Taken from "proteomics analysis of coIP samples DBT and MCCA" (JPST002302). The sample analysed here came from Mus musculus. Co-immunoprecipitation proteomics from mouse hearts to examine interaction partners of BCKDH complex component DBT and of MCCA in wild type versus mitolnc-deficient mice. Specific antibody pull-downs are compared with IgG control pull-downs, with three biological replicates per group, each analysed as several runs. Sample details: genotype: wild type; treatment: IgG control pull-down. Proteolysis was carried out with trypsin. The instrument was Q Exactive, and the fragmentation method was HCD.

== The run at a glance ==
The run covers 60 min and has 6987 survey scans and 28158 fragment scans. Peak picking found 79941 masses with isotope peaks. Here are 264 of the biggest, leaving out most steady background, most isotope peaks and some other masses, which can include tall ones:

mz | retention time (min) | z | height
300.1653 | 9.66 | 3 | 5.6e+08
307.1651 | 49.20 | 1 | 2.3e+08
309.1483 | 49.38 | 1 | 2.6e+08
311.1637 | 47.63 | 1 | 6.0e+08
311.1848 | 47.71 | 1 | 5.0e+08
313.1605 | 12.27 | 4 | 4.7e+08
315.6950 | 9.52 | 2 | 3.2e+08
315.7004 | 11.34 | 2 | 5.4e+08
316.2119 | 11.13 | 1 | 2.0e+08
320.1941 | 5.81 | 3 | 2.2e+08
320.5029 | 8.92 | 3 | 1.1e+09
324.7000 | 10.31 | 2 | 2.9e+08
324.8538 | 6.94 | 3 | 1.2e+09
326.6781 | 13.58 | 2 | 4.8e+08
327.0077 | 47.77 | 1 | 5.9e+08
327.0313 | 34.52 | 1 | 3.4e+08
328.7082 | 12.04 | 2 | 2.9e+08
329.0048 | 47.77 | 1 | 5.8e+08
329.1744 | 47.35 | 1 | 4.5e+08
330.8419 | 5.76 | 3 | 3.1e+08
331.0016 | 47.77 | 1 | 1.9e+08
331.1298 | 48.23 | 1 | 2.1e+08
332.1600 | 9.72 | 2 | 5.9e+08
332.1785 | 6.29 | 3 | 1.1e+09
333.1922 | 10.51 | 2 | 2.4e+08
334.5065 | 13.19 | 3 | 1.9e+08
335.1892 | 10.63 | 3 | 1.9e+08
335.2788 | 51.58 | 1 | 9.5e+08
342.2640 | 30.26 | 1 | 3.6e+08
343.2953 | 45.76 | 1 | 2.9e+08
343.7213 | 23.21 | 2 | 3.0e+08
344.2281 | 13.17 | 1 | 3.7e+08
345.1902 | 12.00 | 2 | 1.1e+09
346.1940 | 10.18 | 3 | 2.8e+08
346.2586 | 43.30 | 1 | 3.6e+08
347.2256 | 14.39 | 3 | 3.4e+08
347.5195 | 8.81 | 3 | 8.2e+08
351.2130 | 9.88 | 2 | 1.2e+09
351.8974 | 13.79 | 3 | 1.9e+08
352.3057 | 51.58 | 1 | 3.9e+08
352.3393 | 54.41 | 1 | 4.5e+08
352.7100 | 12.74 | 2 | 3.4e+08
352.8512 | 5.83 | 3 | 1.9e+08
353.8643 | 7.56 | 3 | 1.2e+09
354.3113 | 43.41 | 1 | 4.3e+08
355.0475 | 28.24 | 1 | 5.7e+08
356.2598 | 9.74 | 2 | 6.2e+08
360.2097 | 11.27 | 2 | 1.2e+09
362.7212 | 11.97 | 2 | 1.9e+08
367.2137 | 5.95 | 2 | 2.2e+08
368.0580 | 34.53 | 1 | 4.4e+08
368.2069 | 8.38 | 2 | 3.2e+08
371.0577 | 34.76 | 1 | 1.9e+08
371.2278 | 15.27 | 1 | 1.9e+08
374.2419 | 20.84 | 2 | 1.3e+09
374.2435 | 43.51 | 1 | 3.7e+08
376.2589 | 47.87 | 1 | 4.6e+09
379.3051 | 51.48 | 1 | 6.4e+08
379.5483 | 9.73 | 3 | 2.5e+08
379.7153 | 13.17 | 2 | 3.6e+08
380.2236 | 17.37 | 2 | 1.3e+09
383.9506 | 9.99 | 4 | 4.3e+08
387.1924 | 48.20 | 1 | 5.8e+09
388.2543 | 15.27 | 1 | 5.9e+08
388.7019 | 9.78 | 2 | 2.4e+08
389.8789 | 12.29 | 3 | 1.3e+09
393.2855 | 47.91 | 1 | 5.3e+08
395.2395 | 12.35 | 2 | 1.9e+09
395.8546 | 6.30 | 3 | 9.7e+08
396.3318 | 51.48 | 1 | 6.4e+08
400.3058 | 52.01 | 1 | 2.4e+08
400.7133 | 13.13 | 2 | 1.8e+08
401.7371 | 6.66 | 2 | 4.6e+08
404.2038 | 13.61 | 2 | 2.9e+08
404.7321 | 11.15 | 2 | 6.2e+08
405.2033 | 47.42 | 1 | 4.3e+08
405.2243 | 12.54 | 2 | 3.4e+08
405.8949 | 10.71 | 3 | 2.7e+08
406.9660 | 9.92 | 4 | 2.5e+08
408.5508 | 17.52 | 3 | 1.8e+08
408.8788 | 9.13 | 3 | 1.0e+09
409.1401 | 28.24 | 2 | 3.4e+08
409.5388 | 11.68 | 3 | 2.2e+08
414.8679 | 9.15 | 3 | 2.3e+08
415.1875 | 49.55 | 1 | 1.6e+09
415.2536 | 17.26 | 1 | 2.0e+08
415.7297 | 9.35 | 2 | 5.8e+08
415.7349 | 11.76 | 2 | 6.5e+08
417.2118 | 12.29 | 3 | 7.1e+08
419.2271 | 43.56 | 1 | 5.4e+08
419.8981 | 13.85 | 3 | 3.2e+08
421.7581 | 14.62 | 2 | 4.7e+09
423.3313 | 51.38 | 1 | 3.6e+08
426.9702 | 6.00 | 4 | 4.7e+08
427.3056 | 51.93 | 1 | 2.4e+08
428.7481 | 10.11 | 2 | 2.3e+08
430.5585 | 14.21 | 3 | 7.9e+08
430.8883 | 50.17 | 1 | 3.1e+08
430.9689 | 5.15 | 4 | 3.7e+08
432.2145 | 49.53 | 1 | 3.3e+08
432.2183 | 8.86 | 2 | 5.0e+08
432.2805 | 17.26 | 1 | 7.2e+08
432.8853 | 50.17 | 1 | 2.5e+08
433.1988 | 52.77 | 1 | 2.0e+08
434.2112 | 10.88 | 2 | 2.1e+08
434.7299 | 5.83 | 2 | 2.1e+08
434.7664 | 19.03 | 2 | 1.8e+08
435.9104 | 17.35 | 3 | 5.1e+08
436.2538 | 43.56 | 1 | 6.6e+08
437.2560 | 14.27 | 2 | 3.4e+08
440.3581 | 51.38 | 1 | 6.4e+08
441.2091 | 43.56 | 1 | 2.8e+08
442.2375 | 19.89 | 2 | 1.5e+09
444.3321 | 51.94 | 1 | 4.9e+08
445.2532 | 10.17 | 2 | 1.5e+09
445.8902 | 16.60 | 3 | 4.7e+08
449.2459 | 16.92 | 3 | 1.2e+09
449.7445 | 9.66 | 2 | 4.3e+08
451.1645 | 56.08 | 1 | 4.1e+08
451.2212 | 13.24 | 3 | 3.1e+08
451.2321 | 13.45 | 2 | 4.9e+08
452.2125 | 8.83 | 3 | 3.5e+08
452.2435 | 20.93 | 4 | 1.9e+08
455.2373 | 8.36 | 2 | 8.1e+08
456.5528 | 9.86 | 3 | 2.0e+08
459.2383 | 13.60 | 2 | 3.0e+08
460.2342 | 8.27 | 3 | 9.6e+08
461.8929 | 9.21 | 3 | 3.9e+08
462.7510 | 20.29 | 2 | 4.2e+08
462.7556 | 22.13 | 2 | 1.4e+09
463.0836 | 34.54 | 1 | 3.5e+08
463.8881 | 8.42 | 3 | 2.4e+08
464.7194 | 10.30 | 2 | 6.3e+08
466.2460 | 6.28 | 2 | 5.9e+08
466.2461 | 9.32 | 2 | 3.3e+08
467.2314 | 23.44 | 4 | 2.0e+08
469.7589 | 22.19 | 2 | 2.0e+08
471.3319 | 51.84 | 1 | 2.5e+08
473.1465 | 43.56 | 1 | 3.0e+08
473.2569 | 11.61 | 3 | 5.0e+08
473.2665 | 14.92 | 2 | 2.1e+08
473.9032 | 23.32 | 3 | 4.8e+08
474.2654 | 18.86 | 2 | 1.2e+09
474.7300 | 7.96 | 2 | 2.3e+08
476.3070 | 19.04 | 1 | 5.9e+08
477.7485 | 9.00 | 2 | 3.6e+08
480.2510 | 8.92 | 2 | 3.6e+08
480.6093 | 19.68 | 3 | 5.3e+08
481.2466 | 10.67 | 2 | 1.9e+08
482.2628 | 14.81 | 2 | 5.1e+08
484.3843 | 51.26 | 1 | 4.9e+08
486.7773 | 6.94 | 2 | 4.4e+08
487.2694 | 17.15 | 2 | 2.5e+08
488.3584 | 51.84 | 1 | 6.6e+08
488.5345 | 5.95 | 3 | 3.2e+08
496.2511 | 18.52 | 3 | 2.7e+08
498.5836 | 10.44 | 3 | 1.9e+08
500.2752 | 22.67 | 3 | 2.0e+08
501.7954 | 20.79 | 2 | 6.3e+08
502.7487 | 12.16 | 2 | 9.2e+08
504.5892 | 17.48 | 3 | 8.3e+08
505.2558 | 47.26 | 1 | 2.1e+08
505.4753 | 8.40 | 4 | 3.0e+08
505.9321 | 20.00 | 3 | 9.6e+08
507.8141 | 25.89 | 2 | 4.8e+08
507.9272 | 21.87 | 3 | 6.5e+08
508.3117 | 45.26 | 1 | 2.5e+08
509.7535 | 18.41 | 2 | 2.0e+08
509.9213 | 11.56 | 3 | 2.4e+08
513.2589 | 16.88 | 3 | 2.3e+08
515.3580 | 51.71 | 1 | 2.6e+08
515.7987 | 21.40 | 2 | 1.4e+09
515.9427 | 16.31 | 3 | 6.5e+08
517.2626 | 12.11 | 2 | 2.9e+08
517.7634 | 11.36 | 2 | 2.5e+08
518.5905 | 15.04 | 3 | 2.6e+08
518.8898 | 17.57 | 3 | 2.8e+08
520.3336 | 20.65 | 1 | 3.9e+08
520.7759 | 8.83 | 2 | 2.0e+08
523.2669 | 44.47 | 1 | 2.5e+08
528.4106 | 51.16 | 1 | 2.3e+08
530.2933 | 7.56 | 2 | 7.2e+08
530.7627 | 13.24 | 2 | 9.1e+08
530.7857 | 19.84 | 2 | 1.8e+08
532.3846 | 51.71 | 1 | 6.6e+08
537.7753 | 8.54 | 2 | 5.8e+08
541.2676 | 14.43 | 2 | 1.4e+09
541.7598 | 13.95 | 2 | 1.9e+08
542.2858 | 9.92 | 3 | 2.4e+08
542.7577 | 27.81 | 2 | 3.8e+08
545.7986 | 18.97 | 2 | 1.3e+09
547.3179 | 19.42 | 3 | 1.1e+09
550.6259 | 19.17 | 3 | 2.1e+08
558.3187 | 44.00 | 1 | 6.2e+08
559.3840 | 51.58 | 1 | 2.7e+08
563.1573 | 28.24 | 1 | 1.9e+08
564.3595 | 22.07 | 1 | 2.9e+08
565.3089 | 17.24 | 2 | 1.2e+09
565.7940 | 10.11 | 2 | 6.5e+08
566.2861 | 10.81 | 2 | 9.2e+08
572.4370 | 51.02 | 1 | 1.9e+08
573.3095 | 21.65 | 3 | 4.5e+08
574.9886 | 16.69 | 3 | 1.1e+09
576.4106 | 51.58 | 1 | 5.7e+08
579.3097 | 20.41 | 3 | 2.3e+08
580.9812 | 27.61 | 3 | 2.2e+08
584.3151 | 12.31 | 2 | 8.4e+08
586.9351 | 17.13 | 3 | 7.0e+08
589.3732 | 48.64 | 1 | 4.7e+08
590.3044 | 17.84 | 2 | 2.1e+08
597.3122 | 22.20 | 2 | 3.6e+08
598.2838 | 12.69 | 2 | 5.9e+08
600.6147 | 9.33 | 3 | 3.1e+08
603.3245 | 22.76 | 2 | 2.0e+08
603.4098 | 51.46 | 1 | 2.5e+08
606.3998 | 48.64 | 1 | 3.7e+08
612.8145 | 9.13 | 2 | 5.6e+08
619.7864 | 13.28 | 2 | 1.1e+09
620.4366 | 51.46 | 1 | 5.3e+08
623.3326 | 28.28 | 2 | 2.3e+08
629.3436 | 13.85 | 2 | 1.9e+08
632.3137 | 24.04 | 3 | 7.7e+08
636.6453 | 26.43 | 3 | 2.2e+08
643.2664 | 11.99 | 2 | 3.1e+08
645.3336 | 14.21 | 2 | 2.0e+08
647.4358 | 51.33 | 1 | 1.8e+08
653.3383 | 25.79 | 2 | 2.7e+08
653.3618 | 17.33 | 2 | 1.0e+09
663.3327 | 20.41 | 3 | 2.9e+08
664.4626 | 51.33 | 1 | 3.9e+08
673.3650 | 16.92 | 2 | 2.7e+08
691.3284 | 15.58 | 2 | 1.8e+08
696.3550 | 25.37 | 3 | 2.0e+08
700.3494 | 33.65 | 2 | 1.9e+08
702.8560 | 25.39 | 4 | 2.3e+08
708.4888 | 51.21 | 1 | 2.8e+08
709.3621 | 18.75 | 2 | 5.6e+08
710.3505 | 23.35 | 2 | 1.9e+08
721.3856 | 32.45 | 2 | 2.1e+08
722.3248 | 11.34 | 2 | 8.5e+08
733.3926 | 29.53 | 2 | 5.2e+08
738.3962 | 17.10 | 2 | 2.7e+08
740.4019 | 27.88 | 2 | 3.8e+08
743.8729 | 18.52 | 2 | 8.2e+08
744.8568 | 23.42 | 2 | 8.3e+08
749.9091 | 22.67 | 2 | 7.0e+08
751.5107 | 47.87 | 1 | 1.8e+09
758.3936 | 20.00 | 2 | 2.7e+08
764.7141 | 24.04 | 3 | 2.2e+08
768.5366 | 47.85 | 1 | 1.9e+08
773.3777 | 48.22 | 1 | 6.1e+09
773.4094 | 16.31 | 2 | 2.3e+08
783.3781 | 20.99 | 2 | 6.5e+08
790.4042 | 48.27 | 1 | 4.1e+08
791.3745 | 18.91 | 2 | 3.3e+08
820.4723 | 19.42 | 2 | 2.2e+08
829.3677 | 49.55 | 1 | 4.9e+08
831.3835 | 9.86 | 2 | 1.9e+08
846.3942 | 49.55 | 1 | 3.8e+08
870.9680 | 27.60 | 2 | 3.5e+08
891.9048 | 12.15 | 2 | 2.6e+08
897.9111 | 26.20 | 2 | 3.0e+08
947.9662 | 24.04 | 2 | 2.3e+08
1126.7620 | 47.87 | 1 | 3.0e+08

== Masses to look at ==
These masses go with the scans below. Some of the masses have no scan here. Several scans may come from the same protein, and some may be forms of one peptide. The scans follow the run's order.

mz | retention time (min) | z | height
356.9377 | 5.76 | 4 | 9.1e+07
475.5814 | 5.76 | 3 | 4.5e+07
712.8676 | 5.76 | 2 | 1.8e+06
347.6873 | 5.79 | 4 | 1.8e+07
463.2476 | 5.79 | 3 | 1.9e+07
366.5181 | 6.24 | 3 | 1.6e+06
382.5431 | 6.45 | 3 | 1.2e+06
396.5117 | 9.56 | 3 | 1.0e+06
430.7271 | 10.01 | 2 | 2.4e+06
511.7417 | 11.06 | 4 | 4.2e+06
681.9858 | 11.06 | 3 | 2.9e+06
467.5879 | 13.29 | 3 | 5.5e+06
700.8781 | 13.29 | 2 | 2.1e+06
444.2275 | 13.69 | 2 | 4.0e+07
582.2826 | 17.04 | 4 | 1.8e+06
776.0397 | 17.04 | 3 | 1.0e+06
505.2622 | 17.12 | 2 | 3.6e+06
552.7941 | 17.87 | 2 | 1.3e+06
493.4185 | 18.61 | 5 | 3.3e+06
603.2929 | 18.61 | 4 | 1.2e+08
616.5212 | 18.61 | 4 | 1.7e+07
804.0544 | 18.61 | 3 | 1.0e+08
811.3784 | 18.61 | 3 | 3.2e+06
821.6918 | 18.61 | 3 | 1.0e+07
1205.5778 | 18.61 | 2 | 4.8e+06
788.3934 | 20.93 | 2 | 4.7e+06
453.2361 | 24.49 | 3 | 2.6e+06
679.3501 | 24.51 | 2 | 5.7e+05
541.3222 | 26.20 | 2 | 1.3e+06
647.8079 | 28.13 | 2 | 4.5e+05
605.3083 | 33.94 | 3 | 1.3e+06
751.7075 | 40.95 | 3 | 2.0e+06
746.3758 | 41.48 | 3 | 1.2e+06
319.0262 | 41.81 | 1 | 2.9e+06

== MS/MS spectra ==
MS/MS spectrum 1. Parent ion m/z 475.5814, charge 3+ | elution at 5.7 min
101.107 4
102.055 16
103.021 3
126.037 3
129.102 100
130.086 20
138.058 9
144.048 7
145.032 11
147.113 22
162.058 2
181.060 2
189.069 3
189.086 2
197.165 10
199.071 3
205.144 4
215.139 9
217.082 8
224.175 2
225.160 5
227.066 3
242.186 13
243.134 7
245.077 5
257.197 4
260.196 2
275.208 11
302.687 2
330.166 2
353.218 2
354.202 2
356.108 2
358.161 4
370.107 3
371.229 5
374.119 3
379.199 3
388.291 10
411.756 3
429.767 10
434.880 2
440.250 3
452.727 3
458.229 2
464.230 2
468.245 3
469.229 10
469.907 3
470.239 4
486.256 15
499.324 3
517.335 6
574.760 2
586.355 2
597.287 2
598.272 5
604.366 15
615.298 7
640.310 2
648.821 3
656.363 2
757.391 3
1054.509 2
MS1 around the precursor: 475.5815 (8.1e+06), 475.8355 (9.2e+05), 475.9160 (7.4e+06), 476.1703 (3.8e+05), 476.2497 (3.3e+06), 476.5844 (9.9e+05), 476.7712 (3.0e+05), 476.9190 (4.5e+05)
Fragment ions:
y1 147.113
y2 260.196
y10^2+ 648.821
b2 257.197
b2^2+ 129.102
b4 499.324
b6^2+ 371.229
y1-NH3 130.086
y2-H2O 242.186
b9-NH3^2+ 574.760
a1 101.107
precursor-NH3^3+ 469.907
immonium E 102.055
precursor-NH3^3+ isotope 470.239
Leading candidate: KKLELELEELK and an iron(III) ion in place of three protons (+52.911 Da), position not fixed by the fragments, probability 0.90
Source protein: Myosin-14 (Myh14, Q6URW6)

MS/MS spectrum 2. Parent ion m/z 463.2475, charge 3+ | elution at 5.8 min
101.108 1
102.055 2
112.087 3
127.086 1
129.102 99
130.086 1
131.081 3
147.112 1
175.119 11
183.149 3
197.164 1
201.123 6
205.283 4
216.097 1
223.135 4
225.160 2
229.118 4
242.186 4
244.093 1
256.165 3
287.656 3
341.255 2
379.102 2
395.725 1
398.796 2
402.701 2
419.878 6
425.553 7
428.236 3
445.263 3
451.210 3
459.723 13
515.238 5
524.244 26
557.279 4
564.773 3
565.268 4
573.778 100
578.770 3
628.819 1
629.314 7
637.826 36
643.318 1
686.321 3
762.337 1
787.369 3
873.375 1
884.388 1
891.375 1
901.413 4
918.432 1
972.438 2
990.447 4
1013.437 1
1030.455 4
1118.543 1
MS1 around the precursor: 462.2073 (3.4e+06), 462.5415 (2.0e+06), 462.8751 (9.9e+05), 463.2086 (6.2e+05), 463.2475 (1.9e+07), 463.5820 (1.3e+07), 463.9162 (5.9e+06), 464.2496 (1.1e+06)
Fragment ions:
y1 175.119
y3 445.263
y3^2+ 223.135
y4^2+ 287.656
y6^2+ 402.701
y7 918.432
y7^2+ 459.723
y8^2+ 524.244
y9^2+ 573.778
y10^2+ 637.826
y10^3+ 425.553
b2 242.186
b3 341.255
y3-NH3 428.236
y4-NH3 557.279
y5-NH3 686.321
y6-NH3 787.369
y7-NH3 901.413
y7-NH3^2+ 451.210
y8-NH3 1030.455
y8-H2O^2+ 515.238
y9-H2O^2+ 564.773
y9-NH3^2+ 565.268
y10-H2O^2+ 628.819
y10-NH3^2+ 629.314
b2-NH3 225.160
int VE-CO 201.123
int NT 216.097
int VE 229.118
int EN 244.093
immonium K 101.108
immonium E 102.055
immonium R-NH3 112.087
Leading candidate: IKVENTEENRR, probability 0.99
Source protein: Fructose-bisphosphate aldolase B (Aldob, Q91Y97)

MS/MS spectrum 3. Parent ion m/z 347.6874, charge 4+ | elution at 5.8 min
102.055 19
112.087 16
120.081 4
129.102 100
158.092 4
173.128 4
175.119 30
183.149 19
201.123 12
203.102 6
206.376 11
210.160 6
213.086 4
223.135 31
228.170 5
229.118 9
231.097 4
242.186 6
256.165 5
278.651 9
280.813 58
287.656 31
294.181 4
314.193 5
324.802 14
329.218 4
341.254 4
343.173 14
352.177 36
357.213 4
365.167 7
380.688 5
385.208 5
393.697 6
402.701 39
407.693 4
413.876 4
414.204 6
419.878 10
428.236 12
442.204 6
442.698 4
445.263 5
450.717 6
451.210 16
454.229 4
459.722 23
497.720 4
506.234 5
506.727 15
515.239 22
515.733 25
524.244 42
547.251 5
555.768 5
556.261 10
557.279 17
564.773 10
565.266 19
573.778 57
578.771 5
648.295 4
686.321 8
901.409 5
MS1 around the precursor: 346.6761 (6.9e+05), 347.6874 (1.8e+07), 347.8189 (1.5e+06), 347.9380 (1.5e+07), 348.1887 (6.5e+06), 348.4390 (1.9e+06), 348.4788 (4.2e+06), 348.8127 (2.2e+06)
Same neutral mass as scan 2, at another charge and at about the same time. Recurring here: that scan's y1, y3, y3^2+, y4^2+, y6^2+, y7^2+, y8^2+ and y9^2+.
Fragment ions:
y1 175.119
y3 445.263
y3^2+ 223.135
y4^2+ 287.656
y5^2+ 352.177
y6^2+ 402.701
y7^2+ 459.722
y8^2+ 524.244
y9^2+ 573.778
b2 242.186
b3 341.254
y1-NH3 158.092
y2-NH3 314.193
y3-NH3 428.236
y4-NH3 557.279
y4-H2O^2+ 278.651
y5-NH3 686.321
y5-H2O^2+ 343.173
y6-H2O^2+ 393.697
y7-NH3 901.409
y7-H2O^2+ 450.717
y7-NH3^2+ 451.210
y8-H2O^2+ 515.239
y8-NH3^2+ 515.733
y9-H2O^2+ 564.773
y9-NH3^2+ 565.266
int VE-CO 201.123
int TE-CO 203.102
int TE-H2O 213.086
int KV 228.170
int VE 229.118
int TE 231.097
int KVE 357.213
immonium E 102.055
immonium R-NH3 112.087
Leading candidate: IKVENTEENRR, probability 0.99
Source protein: Fructose-bisphosphate aldolase B (Aldob, Q91Y97)

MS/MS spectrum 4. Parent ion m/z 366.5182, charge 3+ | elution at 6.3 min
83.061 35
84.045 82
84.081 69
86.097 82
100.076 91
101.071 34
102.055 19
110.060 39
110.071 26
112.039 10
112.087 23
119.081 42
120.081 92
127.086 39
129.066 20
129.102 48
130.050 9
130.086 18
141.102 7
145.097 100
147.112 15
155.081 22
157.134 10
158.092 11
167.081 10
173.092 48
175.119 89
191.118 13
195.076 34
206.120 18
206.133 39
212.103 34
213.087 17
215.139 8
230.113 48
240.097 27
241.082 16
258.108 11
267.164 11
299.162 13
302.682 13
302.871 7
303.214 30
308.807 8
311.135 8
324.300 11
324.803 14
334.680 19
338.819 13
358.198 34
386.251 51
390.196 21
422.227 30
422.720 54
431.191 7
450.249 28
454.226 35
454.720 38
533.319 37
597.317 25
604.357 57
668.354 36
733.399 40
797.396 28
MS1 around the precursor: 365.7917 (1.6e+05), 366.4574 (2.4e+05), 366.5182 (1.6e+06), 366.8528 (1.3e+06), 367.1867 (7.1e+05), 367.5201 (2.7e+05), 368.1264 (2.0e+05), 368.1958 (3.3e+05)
Fragment ions:
y1 175.119
y2 303.214
y3 450.249
y4 597.317
y4^2+ 299.162
y5 668.354
y5^2+ 334.680
y6 797.396
b2 173.092
y1-NH3 158.092
y3-CH4SO 386.251
y4-CH4SO 533.319
y4-CH4SO^2+ 267.164
y5-CH4SO 604.357
y5-CH4SO^2+ 302.682
y6-CH4SO 733.399
y6-H2O^2+ 390.196
y7-H2O^2+ 454.226
y7-NH3^2+ 454.720
b2-H2O 155.081
a2 145.097
immonium E-H2O 84.045
immonium K-NH3 84.081
immonium Q 101.071
immonium E 102.055
immonium R-NH3 112.087
immonium F 120.081
Leading candidate: ATQEAFM[Oxidation]KR, probability 0.99
Source protein: Fructose-bisphosphate aldolase B (Aldob, Q91Y97)

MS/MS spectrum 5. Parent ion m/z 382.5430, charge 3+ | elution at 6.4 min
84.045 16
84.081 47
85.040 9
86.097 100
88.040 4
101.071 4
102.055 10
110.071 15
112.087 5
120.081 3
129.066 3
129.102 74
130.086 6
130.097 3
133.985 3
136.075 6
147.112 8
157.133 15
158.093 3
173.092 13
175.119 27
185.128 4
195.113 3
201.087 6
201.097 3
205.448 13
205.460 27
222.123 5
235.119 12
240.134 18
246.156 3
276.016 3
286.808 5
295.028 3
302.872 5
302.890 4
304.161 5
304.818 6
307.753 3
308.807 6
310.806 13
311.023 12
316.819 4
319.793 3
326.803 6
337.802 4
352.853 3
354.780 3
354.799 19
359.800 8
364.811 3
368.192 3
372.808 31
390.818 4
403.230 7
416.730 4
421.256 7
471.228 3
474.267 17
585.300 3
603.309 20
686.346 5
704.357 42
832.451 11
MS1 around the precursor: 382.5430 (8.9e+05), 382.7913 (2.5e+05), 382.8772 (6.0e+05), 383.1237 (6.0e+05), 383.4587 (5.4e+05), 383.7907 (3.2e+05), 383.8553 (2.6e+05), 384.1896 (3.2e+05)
Fragment ions:
y1 175.119
y2 304.161
y3 403.230
y4 474.267
y5 603.309
y6 704.357
y7 832.451
y7^2+ 416.730
b2 185.128
y1-NH3 158.093
y5-H2O 585.300
y6-H2O 686.346
a2 157.133
immonium E-H2O 84.045
immonium K-NH3 84.081
immonium L/I 86.097
immonium E 102.055
immonium R-NH3 112.087
Leading candidate: LAEKTEAVER, probability 0.99
Source protein: Myosin-14 (Myh14, Q6URW6)

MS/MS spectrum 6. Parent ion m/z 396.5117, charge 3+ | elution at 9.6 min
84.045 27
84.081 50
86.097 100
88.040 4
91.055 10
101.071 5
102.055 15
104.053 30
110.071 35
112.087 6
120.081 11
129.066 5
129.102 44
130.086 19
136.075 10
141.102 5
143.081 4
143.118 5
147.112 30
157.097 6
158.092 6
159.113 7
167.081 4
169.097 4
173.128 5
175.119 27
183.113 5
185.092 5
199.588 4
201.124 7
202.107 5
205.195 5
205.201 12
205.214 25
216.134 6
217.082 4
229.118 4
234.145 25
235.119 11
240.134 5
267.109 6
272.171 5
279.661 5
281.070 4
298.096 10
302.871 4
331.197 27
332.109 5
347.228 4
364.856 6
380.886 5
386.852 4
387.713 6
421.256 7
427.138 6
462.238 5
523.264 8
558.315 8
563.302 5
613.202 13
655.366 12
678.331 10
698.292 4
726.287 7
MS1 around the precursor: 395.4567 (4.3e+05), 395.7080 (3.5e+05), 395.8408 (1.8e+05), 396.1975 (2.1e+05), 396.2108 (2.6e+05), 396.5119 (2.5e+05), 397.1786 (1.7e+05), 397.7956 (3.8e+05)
Fragment ions:
y1 147.112
y2 234.145
y3 331.197
y4 462.238
b2 298.096
b3 427.138
b5 613.202
b6 726.287
y1-H2O 129.102
y1-NH3 130.086
y2-H2O 216.134
y3-H2O^2+ 157.097
a6 698.292
int PS-H2O 167.081
int PS 185.092
int HE 267.109
immonium E-H2O 84.045
immonium K-NH3 84.081
immonium L/I 86.097
immonium E 102.055
immonium M 104.053
immonium H 110.071
Leading candidate: C[Carbamidomethyl]HEEGLMPSK, probability 0.99
Source protein: Laminin subunit beta-2 (Lamb2, Q61292)

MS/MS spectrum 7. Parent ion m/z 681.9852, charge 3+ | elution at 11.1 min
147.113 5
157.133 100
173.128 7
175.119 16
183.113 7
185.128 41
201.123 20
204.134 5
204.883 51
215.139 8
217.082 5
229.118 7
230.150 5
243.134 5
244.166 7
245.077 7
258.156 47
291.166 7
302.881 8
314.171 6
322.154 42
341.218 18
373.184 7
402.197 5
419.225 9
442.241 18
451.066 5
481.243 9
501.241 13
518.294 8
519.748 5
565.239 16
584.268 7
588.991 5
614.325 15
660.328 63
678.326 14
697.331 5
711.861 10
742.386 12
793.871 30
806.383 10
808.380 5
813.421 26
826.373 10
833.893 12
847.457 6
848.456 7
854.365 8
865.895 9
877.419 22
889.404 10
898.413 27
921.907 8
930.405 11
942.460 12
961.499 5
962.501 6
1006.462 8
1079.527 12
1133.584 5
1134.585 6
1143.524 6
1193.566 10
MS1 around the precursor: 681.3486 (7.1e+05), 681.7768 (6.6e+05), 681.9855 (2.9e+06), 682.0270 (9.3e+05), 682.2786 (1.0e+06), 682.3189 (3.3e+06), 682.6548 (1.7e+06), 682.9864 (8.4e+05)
Fragment ions:
y1 175.119
y2 322.154
y4 565.239
y5 678.326
y6 806.383
y7 877.419
y8 1006.462
y9 1143.524
y13^2+ 808.380
y14^2+ 865.895
y15^2+ 930.405
b2 185.128
b3 314.171
b9^2+ 519.748
b10^2+ 584.268
y2-CH4SO 258.156
y3-CH4SO 373.184
y4-CH4SO 501.241
y5-CH4SO 614.325
y6-CH4SO 742.386
y7-CH4SO 813.421
y8-CH4SO 942.460
y9-CH4SO 1079.527
y10-CH4SO 1193.566
y14-CH4SO^2+ 833.893
y15-CH4SO^2+ 898.413
y15-NH3^2+ 921.907
a2 157.133
Leading candidate: ALEDETKNHEAQIQDM[Oxidation]R, probability 0.99
Source protein: Myosin-10 (Myh10, Q61879)
Looks chimeric with: EVATNSELVQSGK (2+), giving y1 147.113, y2 204.134, b2 229.118, y3 291.166, y4 419.225, y5 518.294, y8 847.457, y9 961.499, y11 1133.584

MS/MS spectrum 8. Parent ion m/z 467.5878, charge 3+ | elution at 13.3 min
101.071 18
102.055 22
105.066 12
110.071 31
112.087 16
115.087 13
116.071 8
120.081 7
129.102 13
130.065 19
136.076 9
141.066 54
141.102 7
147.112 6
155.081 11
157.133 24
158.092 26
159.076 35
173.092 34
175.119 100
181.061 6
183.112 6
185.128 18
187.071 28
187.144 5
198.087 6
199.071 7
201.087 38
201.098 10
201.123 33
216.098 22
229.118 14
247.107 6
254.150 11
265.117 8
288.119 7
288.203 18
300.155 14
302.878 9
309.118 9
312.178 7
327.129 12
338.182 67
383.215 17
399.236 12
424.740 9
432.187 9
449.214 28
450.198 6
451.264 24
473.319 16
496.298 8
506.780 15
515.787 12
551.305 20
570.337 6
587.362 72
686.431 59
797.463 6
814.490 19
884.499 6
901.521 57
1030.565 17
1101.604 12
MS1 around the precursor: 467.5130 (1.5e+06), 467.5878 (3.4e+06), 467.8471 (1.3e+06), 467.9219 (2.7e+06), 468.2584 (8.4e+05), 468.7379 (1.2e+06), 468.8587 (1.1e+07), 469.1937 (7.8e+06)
Fragment ions:
y1 175.119
y2 288.203
y3 473.319
y4 587.362
y5 686.431
y6 814.490
y7 901.521
y7^2+ 451.264
y8 1030.565
y8^2+ 515.787
y9 1101.604
y9^2+ 551.305
b2 187.071
b3 300.155
y1-NH3 158.092
y4-NH3 570.337
y6-NH3 797.463
y6-NH3^2+ 399.236
y7-NH3 884.499
y8-H2O^2+ 506.780
a2 159.076
int IA-CO 157.133
int AE-CO 173.092
int IA 185.128
int SQ-H2O 198.087
int AE 201.087
int DI-CO 201.123
int SQ 216.098
int DI 229.118
int AES 288.119
immonium Q 101.071
immonium E 102.055
immonium R-NH3 112.087
Leading candidate: ADIAESQVNK[Carbamidomethyl]LR, probability 0.90
Source protein: Myosin-6 (Myh6, Q02566) (or a close relative)

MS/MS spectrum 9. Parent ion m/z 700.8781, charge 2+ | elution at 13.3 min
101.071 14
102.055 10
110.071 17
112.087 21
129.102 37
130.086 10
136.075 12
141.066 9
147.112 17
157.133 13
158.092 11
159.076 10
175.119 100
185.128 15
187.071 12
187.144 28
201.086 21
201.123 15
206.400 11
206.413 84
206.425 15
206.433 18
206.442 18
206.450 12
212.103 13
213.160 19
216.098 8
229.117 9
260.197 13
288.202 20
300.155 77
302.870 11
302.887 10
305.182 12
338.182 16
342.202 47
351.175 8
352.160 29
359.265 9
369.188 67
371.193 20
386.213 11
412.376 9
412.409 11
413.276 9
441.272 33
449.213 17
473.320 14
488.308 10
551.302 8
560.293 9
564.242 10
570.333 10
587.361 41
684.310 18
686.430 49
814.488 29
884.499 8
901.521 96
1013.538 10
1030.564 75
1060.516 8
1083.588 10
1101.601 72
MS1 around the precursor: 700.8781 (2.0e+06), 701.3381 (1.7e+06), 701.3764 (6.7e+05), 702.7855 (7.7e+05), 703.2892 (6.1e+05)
The same neutral mass as scan 8, in a different charge state and at about the same time. Shared peaks include that scan's y3, y4, y5, y6, y7, y8, y9 and y9^2+.
Fragment ions:
y1 175.119
y2 288.202
y3 473.320
y4 587.361
y5 686.430
y6 814.488
y7 901.521
y8 1030.564
y9 1101.601
y9^2+ 551.302
b2 187.071
b3 300.155
b4 371.193
y1-NH3 158.092
y4-NH3 570.333
y7-NH3 884.499
y8-NH3 1013.538
y9-H2O 1083.588
a2 159.076
int IA-CO 157.133
int IA 185.128
int AE 201.086
int DI-CO 201.123
int SQ 216.098
int DI 229.117
immonium Q 101.071
immonium E 102.055
immonium R-NH3 112.087
Leading candidate: ADIAESQVNK[Carbamidomethyl]LR, probability 0.90
Source protein: Myosin-6 (Myh6, Q02566) (or a close relative)

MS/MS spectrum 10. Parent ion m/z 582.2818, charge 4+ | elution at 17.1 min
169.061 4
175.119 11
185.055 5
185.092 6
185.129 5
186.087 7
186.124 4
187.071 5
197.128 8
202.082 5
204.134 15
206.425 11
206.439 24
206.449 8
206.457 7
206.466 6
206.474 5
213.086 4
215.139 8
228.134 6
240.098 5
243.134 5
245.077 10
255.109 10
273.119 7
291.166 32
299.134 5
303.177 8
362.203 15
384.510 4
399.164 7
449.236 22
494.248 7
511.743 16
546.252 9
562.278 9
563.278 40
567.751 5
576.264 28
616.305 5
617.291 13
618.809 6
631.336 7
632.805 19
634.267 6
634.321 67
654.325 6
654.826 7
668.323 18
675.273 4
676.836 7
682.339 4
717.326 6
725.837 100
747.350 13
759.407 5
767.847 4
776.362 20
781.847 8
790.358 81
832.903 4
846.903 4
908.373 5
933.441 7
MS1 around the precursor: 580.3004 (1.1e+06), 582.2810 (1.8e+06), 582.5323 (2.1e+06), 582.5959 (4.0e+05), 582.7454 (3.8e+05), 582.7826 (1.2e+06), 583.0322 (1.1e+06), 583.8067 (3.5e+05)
Fragment ions:
y2 204.134
y3 291.166
y4 362.203
y5 449.236
y6 563.278
y7 634.321
b4 494.248
b8^2+ 511.743
b9^2+ 576.264
b9^3+ 384.510
b10^2+ 632.805
b11^2+ 668.323
b12^2+ 725.837
b13^2+ 790.358
b14^2+ 846.903
y2-H2O 186.124
y6-NH3 546.252
y7-H2O 616.305
y7-NH3 617.291
b9-NH3^2+ 567.751
b12-NH3^2+ 717.326
b13-NH3^2+ 781.847
int LA 185.129
int AN 186.087
int AD 187.071
int NS 202.082
int EL-CO 215.139
int EL 243.134
int DE 245.077
int ANS-H2O 255.109
int ANS 273.119
Leading candidate: RHAEQERDELADEIANSASGK, probability 0.99
Source protein: Myosin-10 (Myh10, Q61879)

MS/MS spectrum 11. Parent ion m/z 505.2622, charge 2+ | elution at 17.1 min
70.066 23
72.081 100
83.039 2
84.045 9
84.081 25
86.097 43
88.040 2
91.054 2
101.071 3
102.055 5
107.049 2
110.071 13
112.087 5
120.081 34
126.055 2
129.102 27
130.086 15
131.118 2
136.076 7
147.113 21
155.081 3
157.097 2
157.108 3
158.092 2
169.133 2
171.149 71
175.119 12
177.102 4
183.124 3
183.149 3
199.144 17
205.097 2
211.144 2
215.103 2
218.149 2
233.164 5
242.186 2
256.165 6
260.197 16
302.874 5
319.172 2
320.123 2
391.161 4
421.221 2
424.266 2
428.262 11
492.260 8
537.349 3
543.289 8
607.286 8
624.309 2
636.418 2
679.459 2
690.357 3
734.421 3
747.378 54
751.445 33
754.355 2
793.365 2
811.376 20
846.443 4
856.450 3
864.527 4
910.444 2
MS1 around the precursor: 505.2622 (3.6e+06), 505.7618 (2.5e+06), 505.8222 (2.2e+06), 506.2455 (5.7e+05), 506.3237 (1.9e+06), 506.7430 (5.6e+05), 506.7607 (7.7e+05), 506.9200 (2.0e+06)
Fragment ions:
y1 175.119
y3 421.221
y4 492.260
y5 607.286
y6 754.355
y7 811.376
y8 910.444
b2 199.144
b3 256.165
y1-H2O 157.108
y1-NH3 158.092
y4-CH4SO 428.262
y5-CH4SO 543.289
y6-CH4SO 690.357
y7-CH4SO 747.378
y7-H2O 793.365
y8-CH4SO 846.443
a2 171.149
int VG-CO 129.102
int VG 157.097
int GF-CO 177.102
int GF 205.097
int GFD 320.123
int GFDA 391.161
immonium V 72.081
immonium D 88.040
immonium R-NH3 112.087
immonium F 120.081
Leading candidate: VVGFDAVM[Oxidation]R, probability 0.99
Source protein: SEC24 homolog C, COPII coat complex component (Sec24c, G3X972)
Looks chimeric with: RPGIIVDLK (2+), giving y1 147.113, y2 260.197, b4 424.266, b5 537.349, b6 636.418, b7 751.445, b8 864.527

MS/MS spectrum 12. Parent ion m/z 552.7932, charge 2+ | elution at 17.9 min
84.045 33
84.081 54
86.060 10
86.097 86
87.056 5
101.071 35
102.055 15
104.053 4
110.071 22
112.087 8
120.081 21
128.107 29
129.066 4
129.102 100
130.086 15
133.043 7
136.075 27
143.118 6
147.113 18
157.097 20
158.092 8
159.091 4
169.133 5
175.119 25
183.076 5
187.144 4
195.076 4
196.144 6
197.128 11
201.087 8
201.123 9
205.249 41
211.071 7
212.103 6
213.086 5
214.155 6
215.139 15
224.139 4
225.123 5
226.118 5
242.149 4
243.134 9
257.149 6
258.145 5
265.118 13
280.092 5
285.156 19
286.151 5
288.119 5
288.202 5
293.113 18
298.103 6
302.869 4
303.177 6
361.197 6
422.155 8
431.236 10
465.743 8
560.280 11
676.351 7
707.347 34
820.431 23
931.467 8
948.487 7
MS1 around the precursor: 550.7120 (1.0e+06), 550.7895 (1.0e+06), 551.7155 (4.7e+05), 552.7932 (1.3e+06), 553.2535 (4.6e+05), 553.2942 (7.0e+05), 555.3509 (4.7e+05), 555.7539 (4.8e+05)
Fragment ions:
y1 175.119
y2 303.177
y3 431.236
y4 560.280
y5 707.347
y6 820.431
y7 948.487
b2 157.097
b3 285.156
y1-NH3 158.092
y2-NH3 286.151
y7-NH3 931.467
y7-H2O^2+ 465.743
a2 129.102
int QL-CO 214.155
int QL 242.149
immonium E-H2O 84.045
immonium L/I 86.097
immonium Q 101.071
immonium E 102.055
immonium R-NH3 112.087
immonium F 120.081
Leading candidate: GVQLFEQQR, probability 0.99
Source protein: Synaptopodin 2-like protein (Synpo2l, Q8BWB1)

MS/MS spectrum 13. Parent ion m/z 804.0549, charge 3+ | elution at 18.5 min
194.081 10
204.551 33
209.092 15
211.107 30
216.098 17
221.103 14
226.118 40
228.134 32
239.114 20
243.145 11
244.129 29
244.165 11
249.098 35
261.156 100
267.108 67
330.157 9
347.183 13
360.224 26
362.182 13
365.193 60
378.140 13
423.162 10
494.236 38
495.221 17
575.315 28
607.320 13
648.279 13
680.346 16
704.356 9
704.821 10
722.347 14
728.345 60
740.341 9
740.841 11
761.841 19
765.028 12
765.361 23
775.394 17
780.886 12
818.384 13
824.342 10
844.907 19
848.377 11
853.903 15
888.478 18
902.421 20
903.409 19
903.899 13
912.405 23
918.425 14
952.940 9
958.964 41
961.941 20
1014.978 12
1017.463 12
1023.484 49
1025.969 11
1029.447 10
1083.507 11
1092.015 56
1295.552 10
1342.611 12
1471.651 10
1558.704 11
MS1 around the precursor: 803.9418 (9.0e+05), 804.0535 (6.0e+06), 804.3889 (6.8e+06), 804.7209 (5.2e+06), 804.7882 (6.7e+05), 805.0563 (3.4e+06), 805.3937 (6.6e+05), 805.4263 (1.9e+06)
Fragment ions:
y2 261.156
y3 360.224
y5 575.315
y6 704.356
y7 775.394
y8 888.478
y12^2+ 680.346
y15^2+ 844.907
y16^2+ 902.421
y17^2+ 958.964
y18^2+ 1023.484
y19^2+ 1092.015
y19^3+ 728.345
b2 228.134
b3 365.193
b4 494.236
b5 607.320
b6 722.347
b13^2+ 761.841
b14^2+ 818.384
b15^2+ 853.903
b16^2+ 918.425
b17^2+ 961.941
b18^2+ 1025.969
y2-H2O 243.145
y2-NH3 244.129
y18-NH3^2+ 1014.978
y19-NH3^2+ 1083.507
b2-NH3 211.107
b3-H2O 347.183
b17-H2O^2+ 952.940
b18-NH3^2+ 1017.463
int SQ 216.098
int HE-CO 239.114
int HE-H2O 249.098
int HE 267.108
int HELD 495.221
Leading candidate: VQHELDEAEERADIAESQVNK, probability 0.99
Source protein: Myosin-6 (Myh6, Q02566) (or a close relative)

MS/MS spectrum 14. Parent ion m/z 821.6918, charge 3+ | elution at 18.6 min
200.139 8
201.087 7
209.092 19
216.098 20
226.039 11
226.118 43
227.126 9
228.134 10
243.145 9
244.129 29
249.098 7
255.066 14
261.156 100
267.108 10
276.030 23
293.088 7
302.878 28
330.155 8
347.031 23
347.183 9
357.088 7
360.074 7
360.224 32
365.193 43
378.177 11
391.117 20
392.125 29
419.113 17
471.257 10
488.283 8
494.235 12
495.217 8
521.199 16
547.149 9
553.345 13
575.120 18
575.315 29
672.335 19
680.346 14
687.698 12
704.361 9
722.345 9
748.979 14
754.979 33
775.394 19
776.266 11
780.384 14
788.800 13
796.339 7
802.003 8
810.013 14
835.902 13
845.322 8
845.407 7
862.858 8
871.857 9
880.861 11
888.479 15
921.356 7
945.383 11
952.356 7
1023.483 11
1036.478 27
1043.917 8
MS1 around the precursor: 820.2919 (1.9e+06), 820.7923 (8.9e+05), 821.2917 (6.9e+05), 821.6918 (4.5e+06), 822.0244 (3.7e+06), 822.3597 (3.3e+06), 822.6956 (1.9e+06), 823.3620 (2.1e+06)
Relative to scan 13, this peptide measures about 52.91 Da heavier. Recurring here: scan 13's b3, y2, y3, y5, y6, y7, y8 and y12^2+. Moved by the same mass: that scan's b4 to 547.149.
Fragment ions:
y2 261.156
y3 360.224
y4 488.283
y5 575.315
y6 704.361
y7 775.394
y8 888.479
y12^2+ 680.346
y14^2+ 780.384
b2 228.134
b3 365.193
b4 547.149
y2-H2O 243.145
y2-NH3 244.129
y4-NH3 471.257
y15-H2O^2+ 835.902
b3-H2O 347.183
b18-NH3^2+ 1043.917
a2 200.139
Leading candidate: VQHELDEAEERADIAESQVNK with an iron(III) ion in place of three protons (+52.911 Da) (unlocalised), probability 0.90
Source protein: Myosin-6 (Myh6, Q02566) (or a close relative)

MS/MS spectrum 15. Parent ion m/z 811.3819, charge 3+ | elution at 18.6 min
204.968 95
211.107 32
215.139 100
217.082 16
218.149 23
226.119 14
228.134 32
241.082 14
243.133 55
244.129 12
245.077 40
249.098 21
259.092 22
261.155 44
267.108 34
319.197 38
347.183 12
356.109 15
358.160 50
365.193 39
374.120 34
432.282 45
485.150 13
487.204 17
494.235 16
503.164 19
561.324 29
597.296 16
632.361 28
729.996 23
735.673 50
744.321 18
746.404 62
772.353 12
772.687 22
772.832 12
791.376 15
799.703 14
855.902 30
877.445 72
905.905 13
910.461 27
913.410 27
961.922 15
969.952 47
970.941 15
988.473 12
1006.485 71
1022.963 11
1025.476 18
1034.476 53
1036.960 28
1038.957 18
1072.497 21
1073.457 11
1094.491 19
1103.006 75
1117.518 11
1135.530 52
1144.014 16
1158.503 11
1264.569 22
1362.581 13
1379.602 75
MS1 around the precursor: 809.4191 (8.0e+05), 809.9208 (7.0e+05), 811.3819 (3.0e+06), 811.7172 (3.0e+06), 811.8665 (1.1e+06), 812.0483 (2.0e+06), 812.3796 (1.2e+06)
Fragment ions: -
Leading candidate: unidentified

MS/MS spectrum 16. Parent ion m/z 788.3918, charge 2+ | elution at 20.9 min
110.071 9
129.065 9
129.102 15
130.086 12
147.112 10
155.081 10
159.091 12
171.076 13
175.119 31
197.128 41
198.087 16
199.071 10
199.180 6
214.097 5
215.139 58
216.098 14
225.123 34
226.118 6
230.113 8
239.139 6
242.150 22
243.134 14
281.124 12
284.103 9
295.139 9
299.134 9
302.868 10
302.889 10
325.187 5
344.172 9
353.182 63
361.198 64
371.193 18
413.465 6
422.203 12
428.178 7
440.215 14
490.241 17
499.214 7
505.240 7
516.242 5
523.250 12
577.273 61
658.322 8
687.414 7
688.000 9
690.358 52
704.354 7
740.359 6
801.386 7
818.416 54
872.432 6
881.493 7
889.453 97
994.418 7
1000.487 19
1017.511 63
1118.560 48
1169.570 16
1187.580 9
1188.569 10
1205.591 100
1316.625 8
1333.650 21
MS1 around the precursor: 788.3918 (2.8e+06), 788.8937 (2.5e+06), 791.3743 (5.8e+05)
Fragment ions:
y1 175.119
y2 361.198
y3 490.241
y4 577.273
y5 690.358
y6 818.416
y7 889.453
y8 1017.511
y9 1118.560
y10 1205.591
y11 1333.650
b2 243.134
b3 371.193
y2-NH3 344.172
y6-NH3 801.386
y7-NH3 872.432
y8-NH3 1000.487
y10-H2O 1187.580
y10-NH3 1188.569
y11-NH3 1316.625
y11-H2O^2+ 658.322
b2-H2O 225.123
b3-H2O 353.182
b4-H2O 440.215
b7-H2O 740.359
a2 215.139
int QS-H2O 198.087
int QS 216.098
int TQ 230.113
int LQ 242.150
int LSEW 516.242
immonium W 159.091
Leading candidate: ELQSTQAQLSEWR, probability 0.99
Source protein: Myosin-14 (Myh14, Q6URW6)

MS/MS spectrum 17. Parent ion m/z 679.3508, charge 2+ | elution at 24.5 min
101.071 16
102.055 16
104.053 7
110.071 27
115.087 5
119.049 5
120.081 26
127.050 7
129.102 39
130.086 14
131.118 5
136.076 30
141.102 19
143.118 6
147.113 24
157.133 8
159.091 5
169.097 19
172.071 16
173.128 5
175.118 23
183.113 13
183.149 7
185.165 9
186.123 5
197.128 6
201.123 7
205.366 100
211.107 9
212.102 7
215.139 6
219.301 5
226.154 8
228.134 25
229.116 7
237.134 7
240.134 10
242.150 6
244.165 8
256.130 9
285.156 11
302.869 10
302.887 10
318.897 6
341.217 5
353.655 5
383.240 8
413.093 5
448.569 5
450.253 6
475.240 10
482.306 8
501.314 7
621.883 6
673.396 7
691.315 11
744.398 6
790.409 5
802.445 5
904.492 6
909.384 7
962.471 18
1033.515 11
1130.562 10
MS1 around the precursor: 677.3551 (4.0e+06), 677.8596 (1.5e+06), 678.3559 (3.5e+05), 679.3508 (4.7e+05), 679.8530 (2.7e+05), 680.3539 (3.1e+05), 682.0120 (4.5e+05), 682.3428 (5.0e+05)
Fragment ions:
y1 147.113
y3 383.240
y4 482.306
y6 744.398
y8 962.471
y9 1033.515
y10 1130.562
b2 228.134
y1-H2O 129.102
y1-NH3 130.086
b2-NH3 211.107
int PAS 256.130
immonium M 104.053
immonium H 110.071
immonium F 120.081
Leading candidate: INPASMFDVHVK, probability 0.99
Source protein: Glycogen phosphorylase, brain form (Pygb, Q8CI94)

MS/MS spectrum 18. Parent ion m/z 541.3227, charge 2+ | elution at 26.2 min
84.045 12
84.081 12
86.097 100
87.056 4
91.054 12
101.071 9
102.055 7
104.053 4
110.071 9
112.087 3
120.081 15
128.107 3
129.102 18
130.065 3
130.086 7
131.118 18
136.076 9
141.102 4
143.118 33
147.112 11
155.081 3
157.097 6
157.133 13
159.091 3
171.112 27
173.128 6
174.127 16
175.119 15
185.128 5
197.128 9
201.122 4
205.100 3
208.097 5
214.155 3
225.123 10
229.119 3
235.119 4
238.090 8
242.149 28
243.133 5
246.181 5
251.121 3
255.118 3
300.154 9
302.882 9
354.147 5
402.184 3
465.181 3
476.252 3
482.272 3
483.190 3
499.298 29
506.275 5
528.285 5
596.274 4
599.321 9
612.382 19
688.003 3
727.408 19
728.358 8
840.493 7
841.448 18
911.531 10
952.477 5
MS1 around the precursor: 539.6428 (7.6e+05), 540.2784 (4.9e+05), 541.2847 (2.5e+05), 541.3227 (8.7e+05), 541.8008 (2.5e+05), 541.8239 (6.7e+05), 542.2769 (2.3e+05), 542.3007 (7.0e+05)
Fragment ions:
y1 175.119
y5 499.298
y6 612.382
y7 727.408
y8 840.493
y9 911.531
b2 171.112
b3 242.149
y5-NH3 482.272
a2 143.118
a3 214.155
int PG 155.081
int AI-CO 157.133
int AI 185.128
int ID-CO 201.122
int ID 229.119
int AID 300.154
immonium L/I 86.097
immonium R-NH3 112.087
Leading candidate: AVAIDLPGLGR, probability 0.90

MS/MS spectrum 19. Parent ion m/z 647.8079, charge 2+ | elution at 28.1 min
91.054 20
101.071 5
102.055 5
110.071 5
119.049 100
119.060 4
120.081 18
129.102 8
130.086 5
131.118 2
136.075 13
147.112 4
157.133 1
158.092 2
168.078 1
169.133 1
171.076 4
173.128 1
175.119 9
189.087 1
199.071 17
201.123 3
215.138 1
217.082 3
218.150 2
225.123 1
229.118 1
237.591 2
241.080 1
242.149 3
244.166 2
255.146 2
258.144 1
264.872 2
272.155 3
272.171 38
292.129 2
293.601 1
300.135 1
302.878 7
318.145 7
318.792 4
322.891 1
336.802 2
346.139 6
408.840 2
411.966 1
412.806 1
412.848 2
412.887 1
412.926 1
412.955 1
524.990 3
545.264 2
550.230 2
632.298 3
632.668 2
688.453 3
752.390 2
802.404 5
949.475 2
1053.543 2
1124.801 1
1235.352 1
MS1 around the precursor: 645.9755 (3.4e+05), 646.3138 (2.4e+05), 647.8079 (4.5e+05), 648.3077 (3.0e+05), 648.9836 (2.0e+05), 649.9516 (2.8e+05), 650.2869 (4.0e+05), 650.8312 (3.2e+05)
Fragment ions:
y1 175.119
y2 272.171
y5 545.264
y6 632.298
y8 802.404
y9 949.475
b2 199.071
b3 346.139
b5 550.230
y1-NH3 158.092
y2-NH3 255.146
a2 171.076
a3 318.145
int GLS 258.144
immonium F 120.081
Leading candidate: [Delta:H(2)C(2)]-DGFFGLSASDPR, probability 0.85
Source protein: Laminin subunit beta-2 (Lamb2, Q61292)

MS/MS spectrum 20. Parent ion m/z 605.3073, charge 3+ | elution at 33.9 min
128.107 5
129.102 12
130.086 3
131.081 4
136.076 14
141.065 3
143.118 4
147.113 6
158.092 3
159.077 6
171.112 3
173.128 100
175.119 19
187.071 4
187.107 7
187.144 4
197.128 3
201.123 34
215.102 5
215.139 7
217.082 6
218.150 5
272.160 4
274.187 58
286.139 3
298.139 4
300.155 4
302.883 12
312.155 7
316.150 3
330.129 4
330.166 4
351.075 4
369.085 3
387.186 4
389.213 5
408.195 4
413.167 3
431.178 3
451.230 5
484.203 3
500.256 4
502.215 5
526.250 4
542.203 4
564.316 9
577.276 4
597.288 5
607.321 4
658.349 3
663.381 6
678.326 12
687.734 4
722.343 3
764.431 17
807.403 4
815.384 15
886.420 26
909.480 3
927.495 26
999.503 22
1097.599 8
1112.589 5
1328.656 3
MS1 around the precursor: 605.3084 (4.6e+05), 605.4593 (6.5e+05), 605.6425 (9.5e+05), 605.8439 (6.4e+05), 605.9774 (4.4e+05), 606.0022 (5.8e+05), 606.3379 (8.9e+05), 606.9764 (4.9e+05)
Fragment ions:
y1 175.119
y2 274.187
y3 389.213
y5 577.276
y6 678.326
y7 815.384
y7^2+ 408.195
y8 886.420
y9 999.503
y9^2+ 500.256
y10 1112.589
y11^2+ 607.321
y12 1328.656
y15^2+ 807.403
b2 201.123
b3 272.160
b4 387.186
y1-NH3 158.092
a2 173.128
int AD-CO 159.077
int AD 187.071
int DV-CO 187.107
int TI-CO 187.144
int TI-H2O 197.128
int DV 215.102
int TI 215.139
int DT 217.082
int ADV 286.139
int VDT-H2O 298.139
int LAD 300.155
int DTI-H2O 312.155
int VDT 316.150
int DVD 330.129
int DTI 330.166
int DVDT 431.178
Leading candidate: SLADVDTILAHTMGDVR, probability 0.99
Source protein: Laminin subunit beta-2 (Lamb2, Q61292)
Looks chimeric with: LGIYTVLFER (2+), giving b2 171.112, y3 451.230, y4 564.316, y5 663.381, y6 764.431, y7 927.495, y9 1097.599

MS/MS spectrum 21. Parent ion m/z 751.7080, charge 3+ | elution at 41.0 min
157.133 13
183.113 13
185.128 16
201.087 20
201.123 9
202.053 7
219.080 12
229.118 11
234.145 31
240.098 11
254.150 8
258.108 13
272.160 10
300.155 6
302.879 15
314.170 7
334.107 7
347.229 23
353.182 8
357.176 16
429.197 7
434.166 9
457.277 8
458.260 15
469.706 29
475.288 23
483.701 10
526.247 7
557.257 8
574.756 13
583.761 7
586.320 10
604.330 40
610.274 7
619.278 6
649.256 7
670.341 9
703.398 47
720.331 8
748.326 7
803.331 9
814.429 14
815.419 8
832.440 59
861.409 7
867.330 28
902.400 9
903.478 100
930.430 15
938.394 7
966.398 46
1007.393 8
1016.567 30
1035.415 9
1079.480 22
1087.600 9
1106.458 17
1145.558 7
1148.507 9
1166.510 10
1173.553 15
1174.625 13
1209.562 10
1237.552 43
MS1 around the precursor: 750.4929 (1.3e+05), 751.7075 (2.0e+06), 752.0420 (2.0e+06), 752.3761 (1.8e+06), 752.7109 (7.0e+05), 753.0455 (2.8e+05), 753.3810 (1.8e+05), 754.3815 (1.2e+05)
Fragment ions:
y2 234.145
y3 347.229
y4 475.288
y5 604.330
y6 703.398
y7 832.440
y8 903.478
y9 1016.567
y10 1087.600
y11 1174.625
b2 219.080
b3 334.107
b7 867.330
b7^2+ 434.166
b8 966.398
b8^2+ 483.701
b9 1079.480
b10 1166.510
b10^2+ 583.761
b11 1237.552
b11^2+ 619.278
y4-H2O 457.277
y4-NH3 458.260
y5-H2O 586.320
y7-H2O 814.429
y7-NH3 815.419
b7-CH4SO 803.331
b8-CH4SO 902.400
b10-H2O 1148.507
b10-H2O^2+ 574.756
b11-CH4SO 1173.553
b11-H2O^2+ 610.274
a11 1209.562
int AL-CO 157.133
int LS-H2O 183.113
int AL 185.128
int AE 201.087
int LS 201.123
int EV 229.118
int EQ-H2O 240.098
int LSA-H2O 254.150
int EQ 258.108
int LSA 272.160
int AEV 300.155
int LAE 314.170
int VEQ 357.176
int AEVE 429.197
Leading candidate: AM[Oxidation]DFDRDVLSALAEVEQLSK, probability 0.99
Source protein: Laminin subunit beta-1 (Lamb1, P02469)

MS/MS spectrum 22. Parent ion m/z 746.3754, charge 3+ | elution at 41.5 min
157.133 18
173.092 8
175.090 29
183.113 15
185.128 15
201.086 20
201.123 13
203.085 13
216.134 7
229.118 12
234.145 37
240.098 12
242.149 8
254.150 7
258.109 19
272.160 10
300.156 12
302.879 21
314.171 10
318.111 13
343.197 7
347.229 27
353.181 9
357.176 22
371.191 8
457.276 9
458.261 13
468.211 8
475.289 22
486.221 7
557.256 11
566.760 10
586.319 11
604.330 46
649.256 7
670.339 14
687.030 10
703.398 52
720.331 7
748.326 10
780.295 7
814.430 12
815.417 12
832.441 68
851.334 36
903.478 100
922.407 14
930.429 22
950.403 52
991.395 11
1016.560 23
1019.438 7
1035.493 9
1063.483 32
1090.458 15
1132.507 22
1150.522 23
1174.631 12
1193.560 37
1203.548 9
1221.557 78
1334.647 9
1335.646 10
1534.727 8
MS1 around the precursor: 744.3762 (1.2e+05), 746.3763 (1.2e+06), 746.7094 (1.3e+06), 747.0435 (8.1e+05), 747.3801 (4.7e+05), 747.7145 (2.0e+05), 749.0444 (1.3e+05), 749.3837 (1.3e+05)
Relative to scan 21, the neutral mass is about 16.00 Da lighter. Recurring here: that scan's y3, y4, y5, y6, y7, y8, y9 and y11. Shifted by that mass: that scan's b2 to 203.085, b3 to 318.111, b7 to 851.334, b8 to 950.403, b9 to 1063.483.
Fragment ions:
y2 234.145
y3 347.229
y4 475.289
y5 604.330
y6 703.398
y7 832.441
y8 903.478
y9 1016.560
y11 1174.631
b2 203.085
b3 318.111
b7 851.334
b8 950.403
b9 1063.483
b10 1150.522
b11 1221.557
b12 1334.647
b14 1534.727
y2-H2O 216.134
y4-H2O 457.276
y4-NH3 458.261
y5-H2O 586.319
y6-H2O^2+ 343.197
y7-H2O 814.430
y7-NH3 815.417
b10-H2O 1132.507
b10-H2O^2+ 566.760
b11-H2O 1203.548
a2 175.090
a8 922.407
a9 1035.493
a11 1193.560
int AL-CO 157.133
int AE-CO 173.092
int LS-H2O 183.113
int AL 185.128
int AE 201.086
int LS 201.123
int EV 229.118
int EQ-H2O 240.098
int QL 242.149
int LSA-H2O 254.150
int EQ 258.109
int LSA 272.160
int AEV 300.156
int LAE 314.171
int EQL-H2O 353.181
int VEQ 357.176
int EQL 371.191
int EVEQ 486.221
b12 isotope 1335.646
Leading candidate: AMDFDRDVLSALAEVEQLSK, probability 0.99
Source protein: Laminin subunit beta-1 (Lamb1, P02469)

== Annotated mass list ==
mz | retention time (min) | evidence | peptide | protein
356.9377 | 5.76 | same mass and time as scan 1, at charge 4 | KKLELELEELK with an iron(III) ion in place of three protons (+52.911 Da) (unlocalised) | Myh14
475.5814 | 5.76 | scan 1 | KKLELELEELK and an iron(III) ion in place of three protons (+52.911 Da), position not fixed by the fragments | Myh14
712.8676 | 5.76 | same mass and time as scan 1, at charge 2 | KKLELELEELK plus an iron(III) ion in place of three protons (+52.911 Da), site not determined | Myh14
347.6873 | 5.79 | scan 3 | IKVENTEENRR | Aldob
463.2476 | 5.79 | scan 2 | IKVENTEENRR | Aldob
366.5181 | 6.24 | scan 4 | ATQEAFM[Oxidation]KR | Aldob
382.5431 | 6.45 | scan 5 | LAEKTEAVER | Myh14
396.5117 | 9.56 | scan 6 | C[Carbamidomethyl]HEEGLMPSK | Lamb2
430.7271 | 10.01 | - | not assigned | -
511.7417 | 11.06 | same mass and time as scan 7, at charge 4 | ALEDETKNHEAQIQDM[Oxidation]R | Myh10
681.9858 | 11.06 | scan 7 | ALEDETKNHEAQIQDM[Oxidation]R | Myh10
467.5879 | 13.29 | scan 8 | ADIAESQVNK[Carbamidomethyl]LR | Myh6 (or a close relative)
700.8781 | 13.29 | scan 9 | ADIAESQVNK[Carbamidomethyl]LR | Myh6 (or a close relative)
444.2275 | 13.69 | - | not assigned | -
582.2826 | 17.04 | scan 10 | RHAEQERDELADEIANSASGK | Myh10
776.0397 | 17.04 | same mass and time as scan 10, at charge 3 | RHAEQERDELADEIANSASGK | Myh10
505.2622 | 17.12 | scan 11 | VVGFDAVM[Oxidation]R | Sec24c
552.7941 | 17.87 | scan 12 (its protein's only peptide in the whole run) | GVQLFEQQR | Synpo2l (rests on one peptide)
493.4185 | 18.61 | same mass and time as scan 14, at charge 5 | VQHELDEAEERADIAESQVNK + an iron(III) ion in place of three protons (+52.911 Da) (site open) | Myh6 (or a close relative)
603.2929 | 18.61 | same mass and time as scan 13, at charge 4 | VQHELDEAEERADIAESQVNK | Myh6 (or a close relative)
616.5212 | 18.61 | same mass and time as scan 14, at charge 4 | VQHELDEAEERADIAESQVNK, carrying an iron(III) ion in place of three protons (+52.911 Da) at an undetermined site | Myh6 (or a close relative)
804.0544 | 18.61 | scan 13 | VQHELDEAEERADIAESQVNK | Myh6 (or a close relative)
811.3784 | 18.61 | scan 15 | not assigned | -
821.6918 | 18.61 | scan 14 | VQHELDEAEERADIAESQVNK, carrying an iron(III) ion in place of three protons (+52.911 Da) at an undetermined site | Myh6 (or a close relative)
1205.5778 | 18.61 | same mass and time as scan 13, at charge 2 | VQHELDEAEERADIAESQVNK | Myh6 (or a close relative)
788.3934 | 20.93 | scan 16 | ELQSTQAQLSEWR | Myh14
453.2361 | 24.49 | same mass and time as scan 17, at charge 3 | INPASMFDVHVK | Pygb
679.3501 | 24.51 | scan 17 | INPASMFDVHVK | Pygb
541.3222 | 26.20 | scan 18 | AVAIDLPGLGR | -
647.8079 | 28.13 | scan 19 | [Delta:H(2)C(2)]-DGFFGLSASDPR | Lamb2
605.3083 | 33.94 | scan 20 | SLADVDTILAHTMGDVR | Lamb2
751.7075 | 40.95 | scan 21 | AM[Oxidation]DFDRDVLSALAEVEQLSK | Lamb1
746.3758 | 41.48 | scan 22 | AMDFDRDVLSALAEVEQLSK | Lamb1
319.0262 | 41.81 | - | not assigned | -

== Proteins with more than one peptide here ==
- Scans 1, 5 and 16: 3 peptides of Myosin-14 (Myh14, Q6URW6). These scans cover residues 1386-1398, 1429-1438 and 1641-1651 of its 2000 residues.
- Scans 2, 3 and 4: 2 peptides of Fructose-bisphosphate aldolase B (Aldob, Q91Y97). These scans cover residues 47-57 and 323-331 of its 364 residues.
- Scans 6, 19 and 20: 3 peptides of Laminin subunit beta-2 (Lamb2, Q61292). These scans cover residues 457-468, 750-759 and 1566-1582 of its 1799 residues.
- Scans 7 and 10: 2 peptides of Myosin-10 (Myh10, Q61879). These scans cover residues 1182-1198 and 1704-1724 of its 1976 residues.
- Scans 8, 9, 13 and 14: 2 peptides of Myosin-6 (Myh6, Q02566). These scans cover residues 1901-1923 of its 1938 residues. Each could also come from a close relative.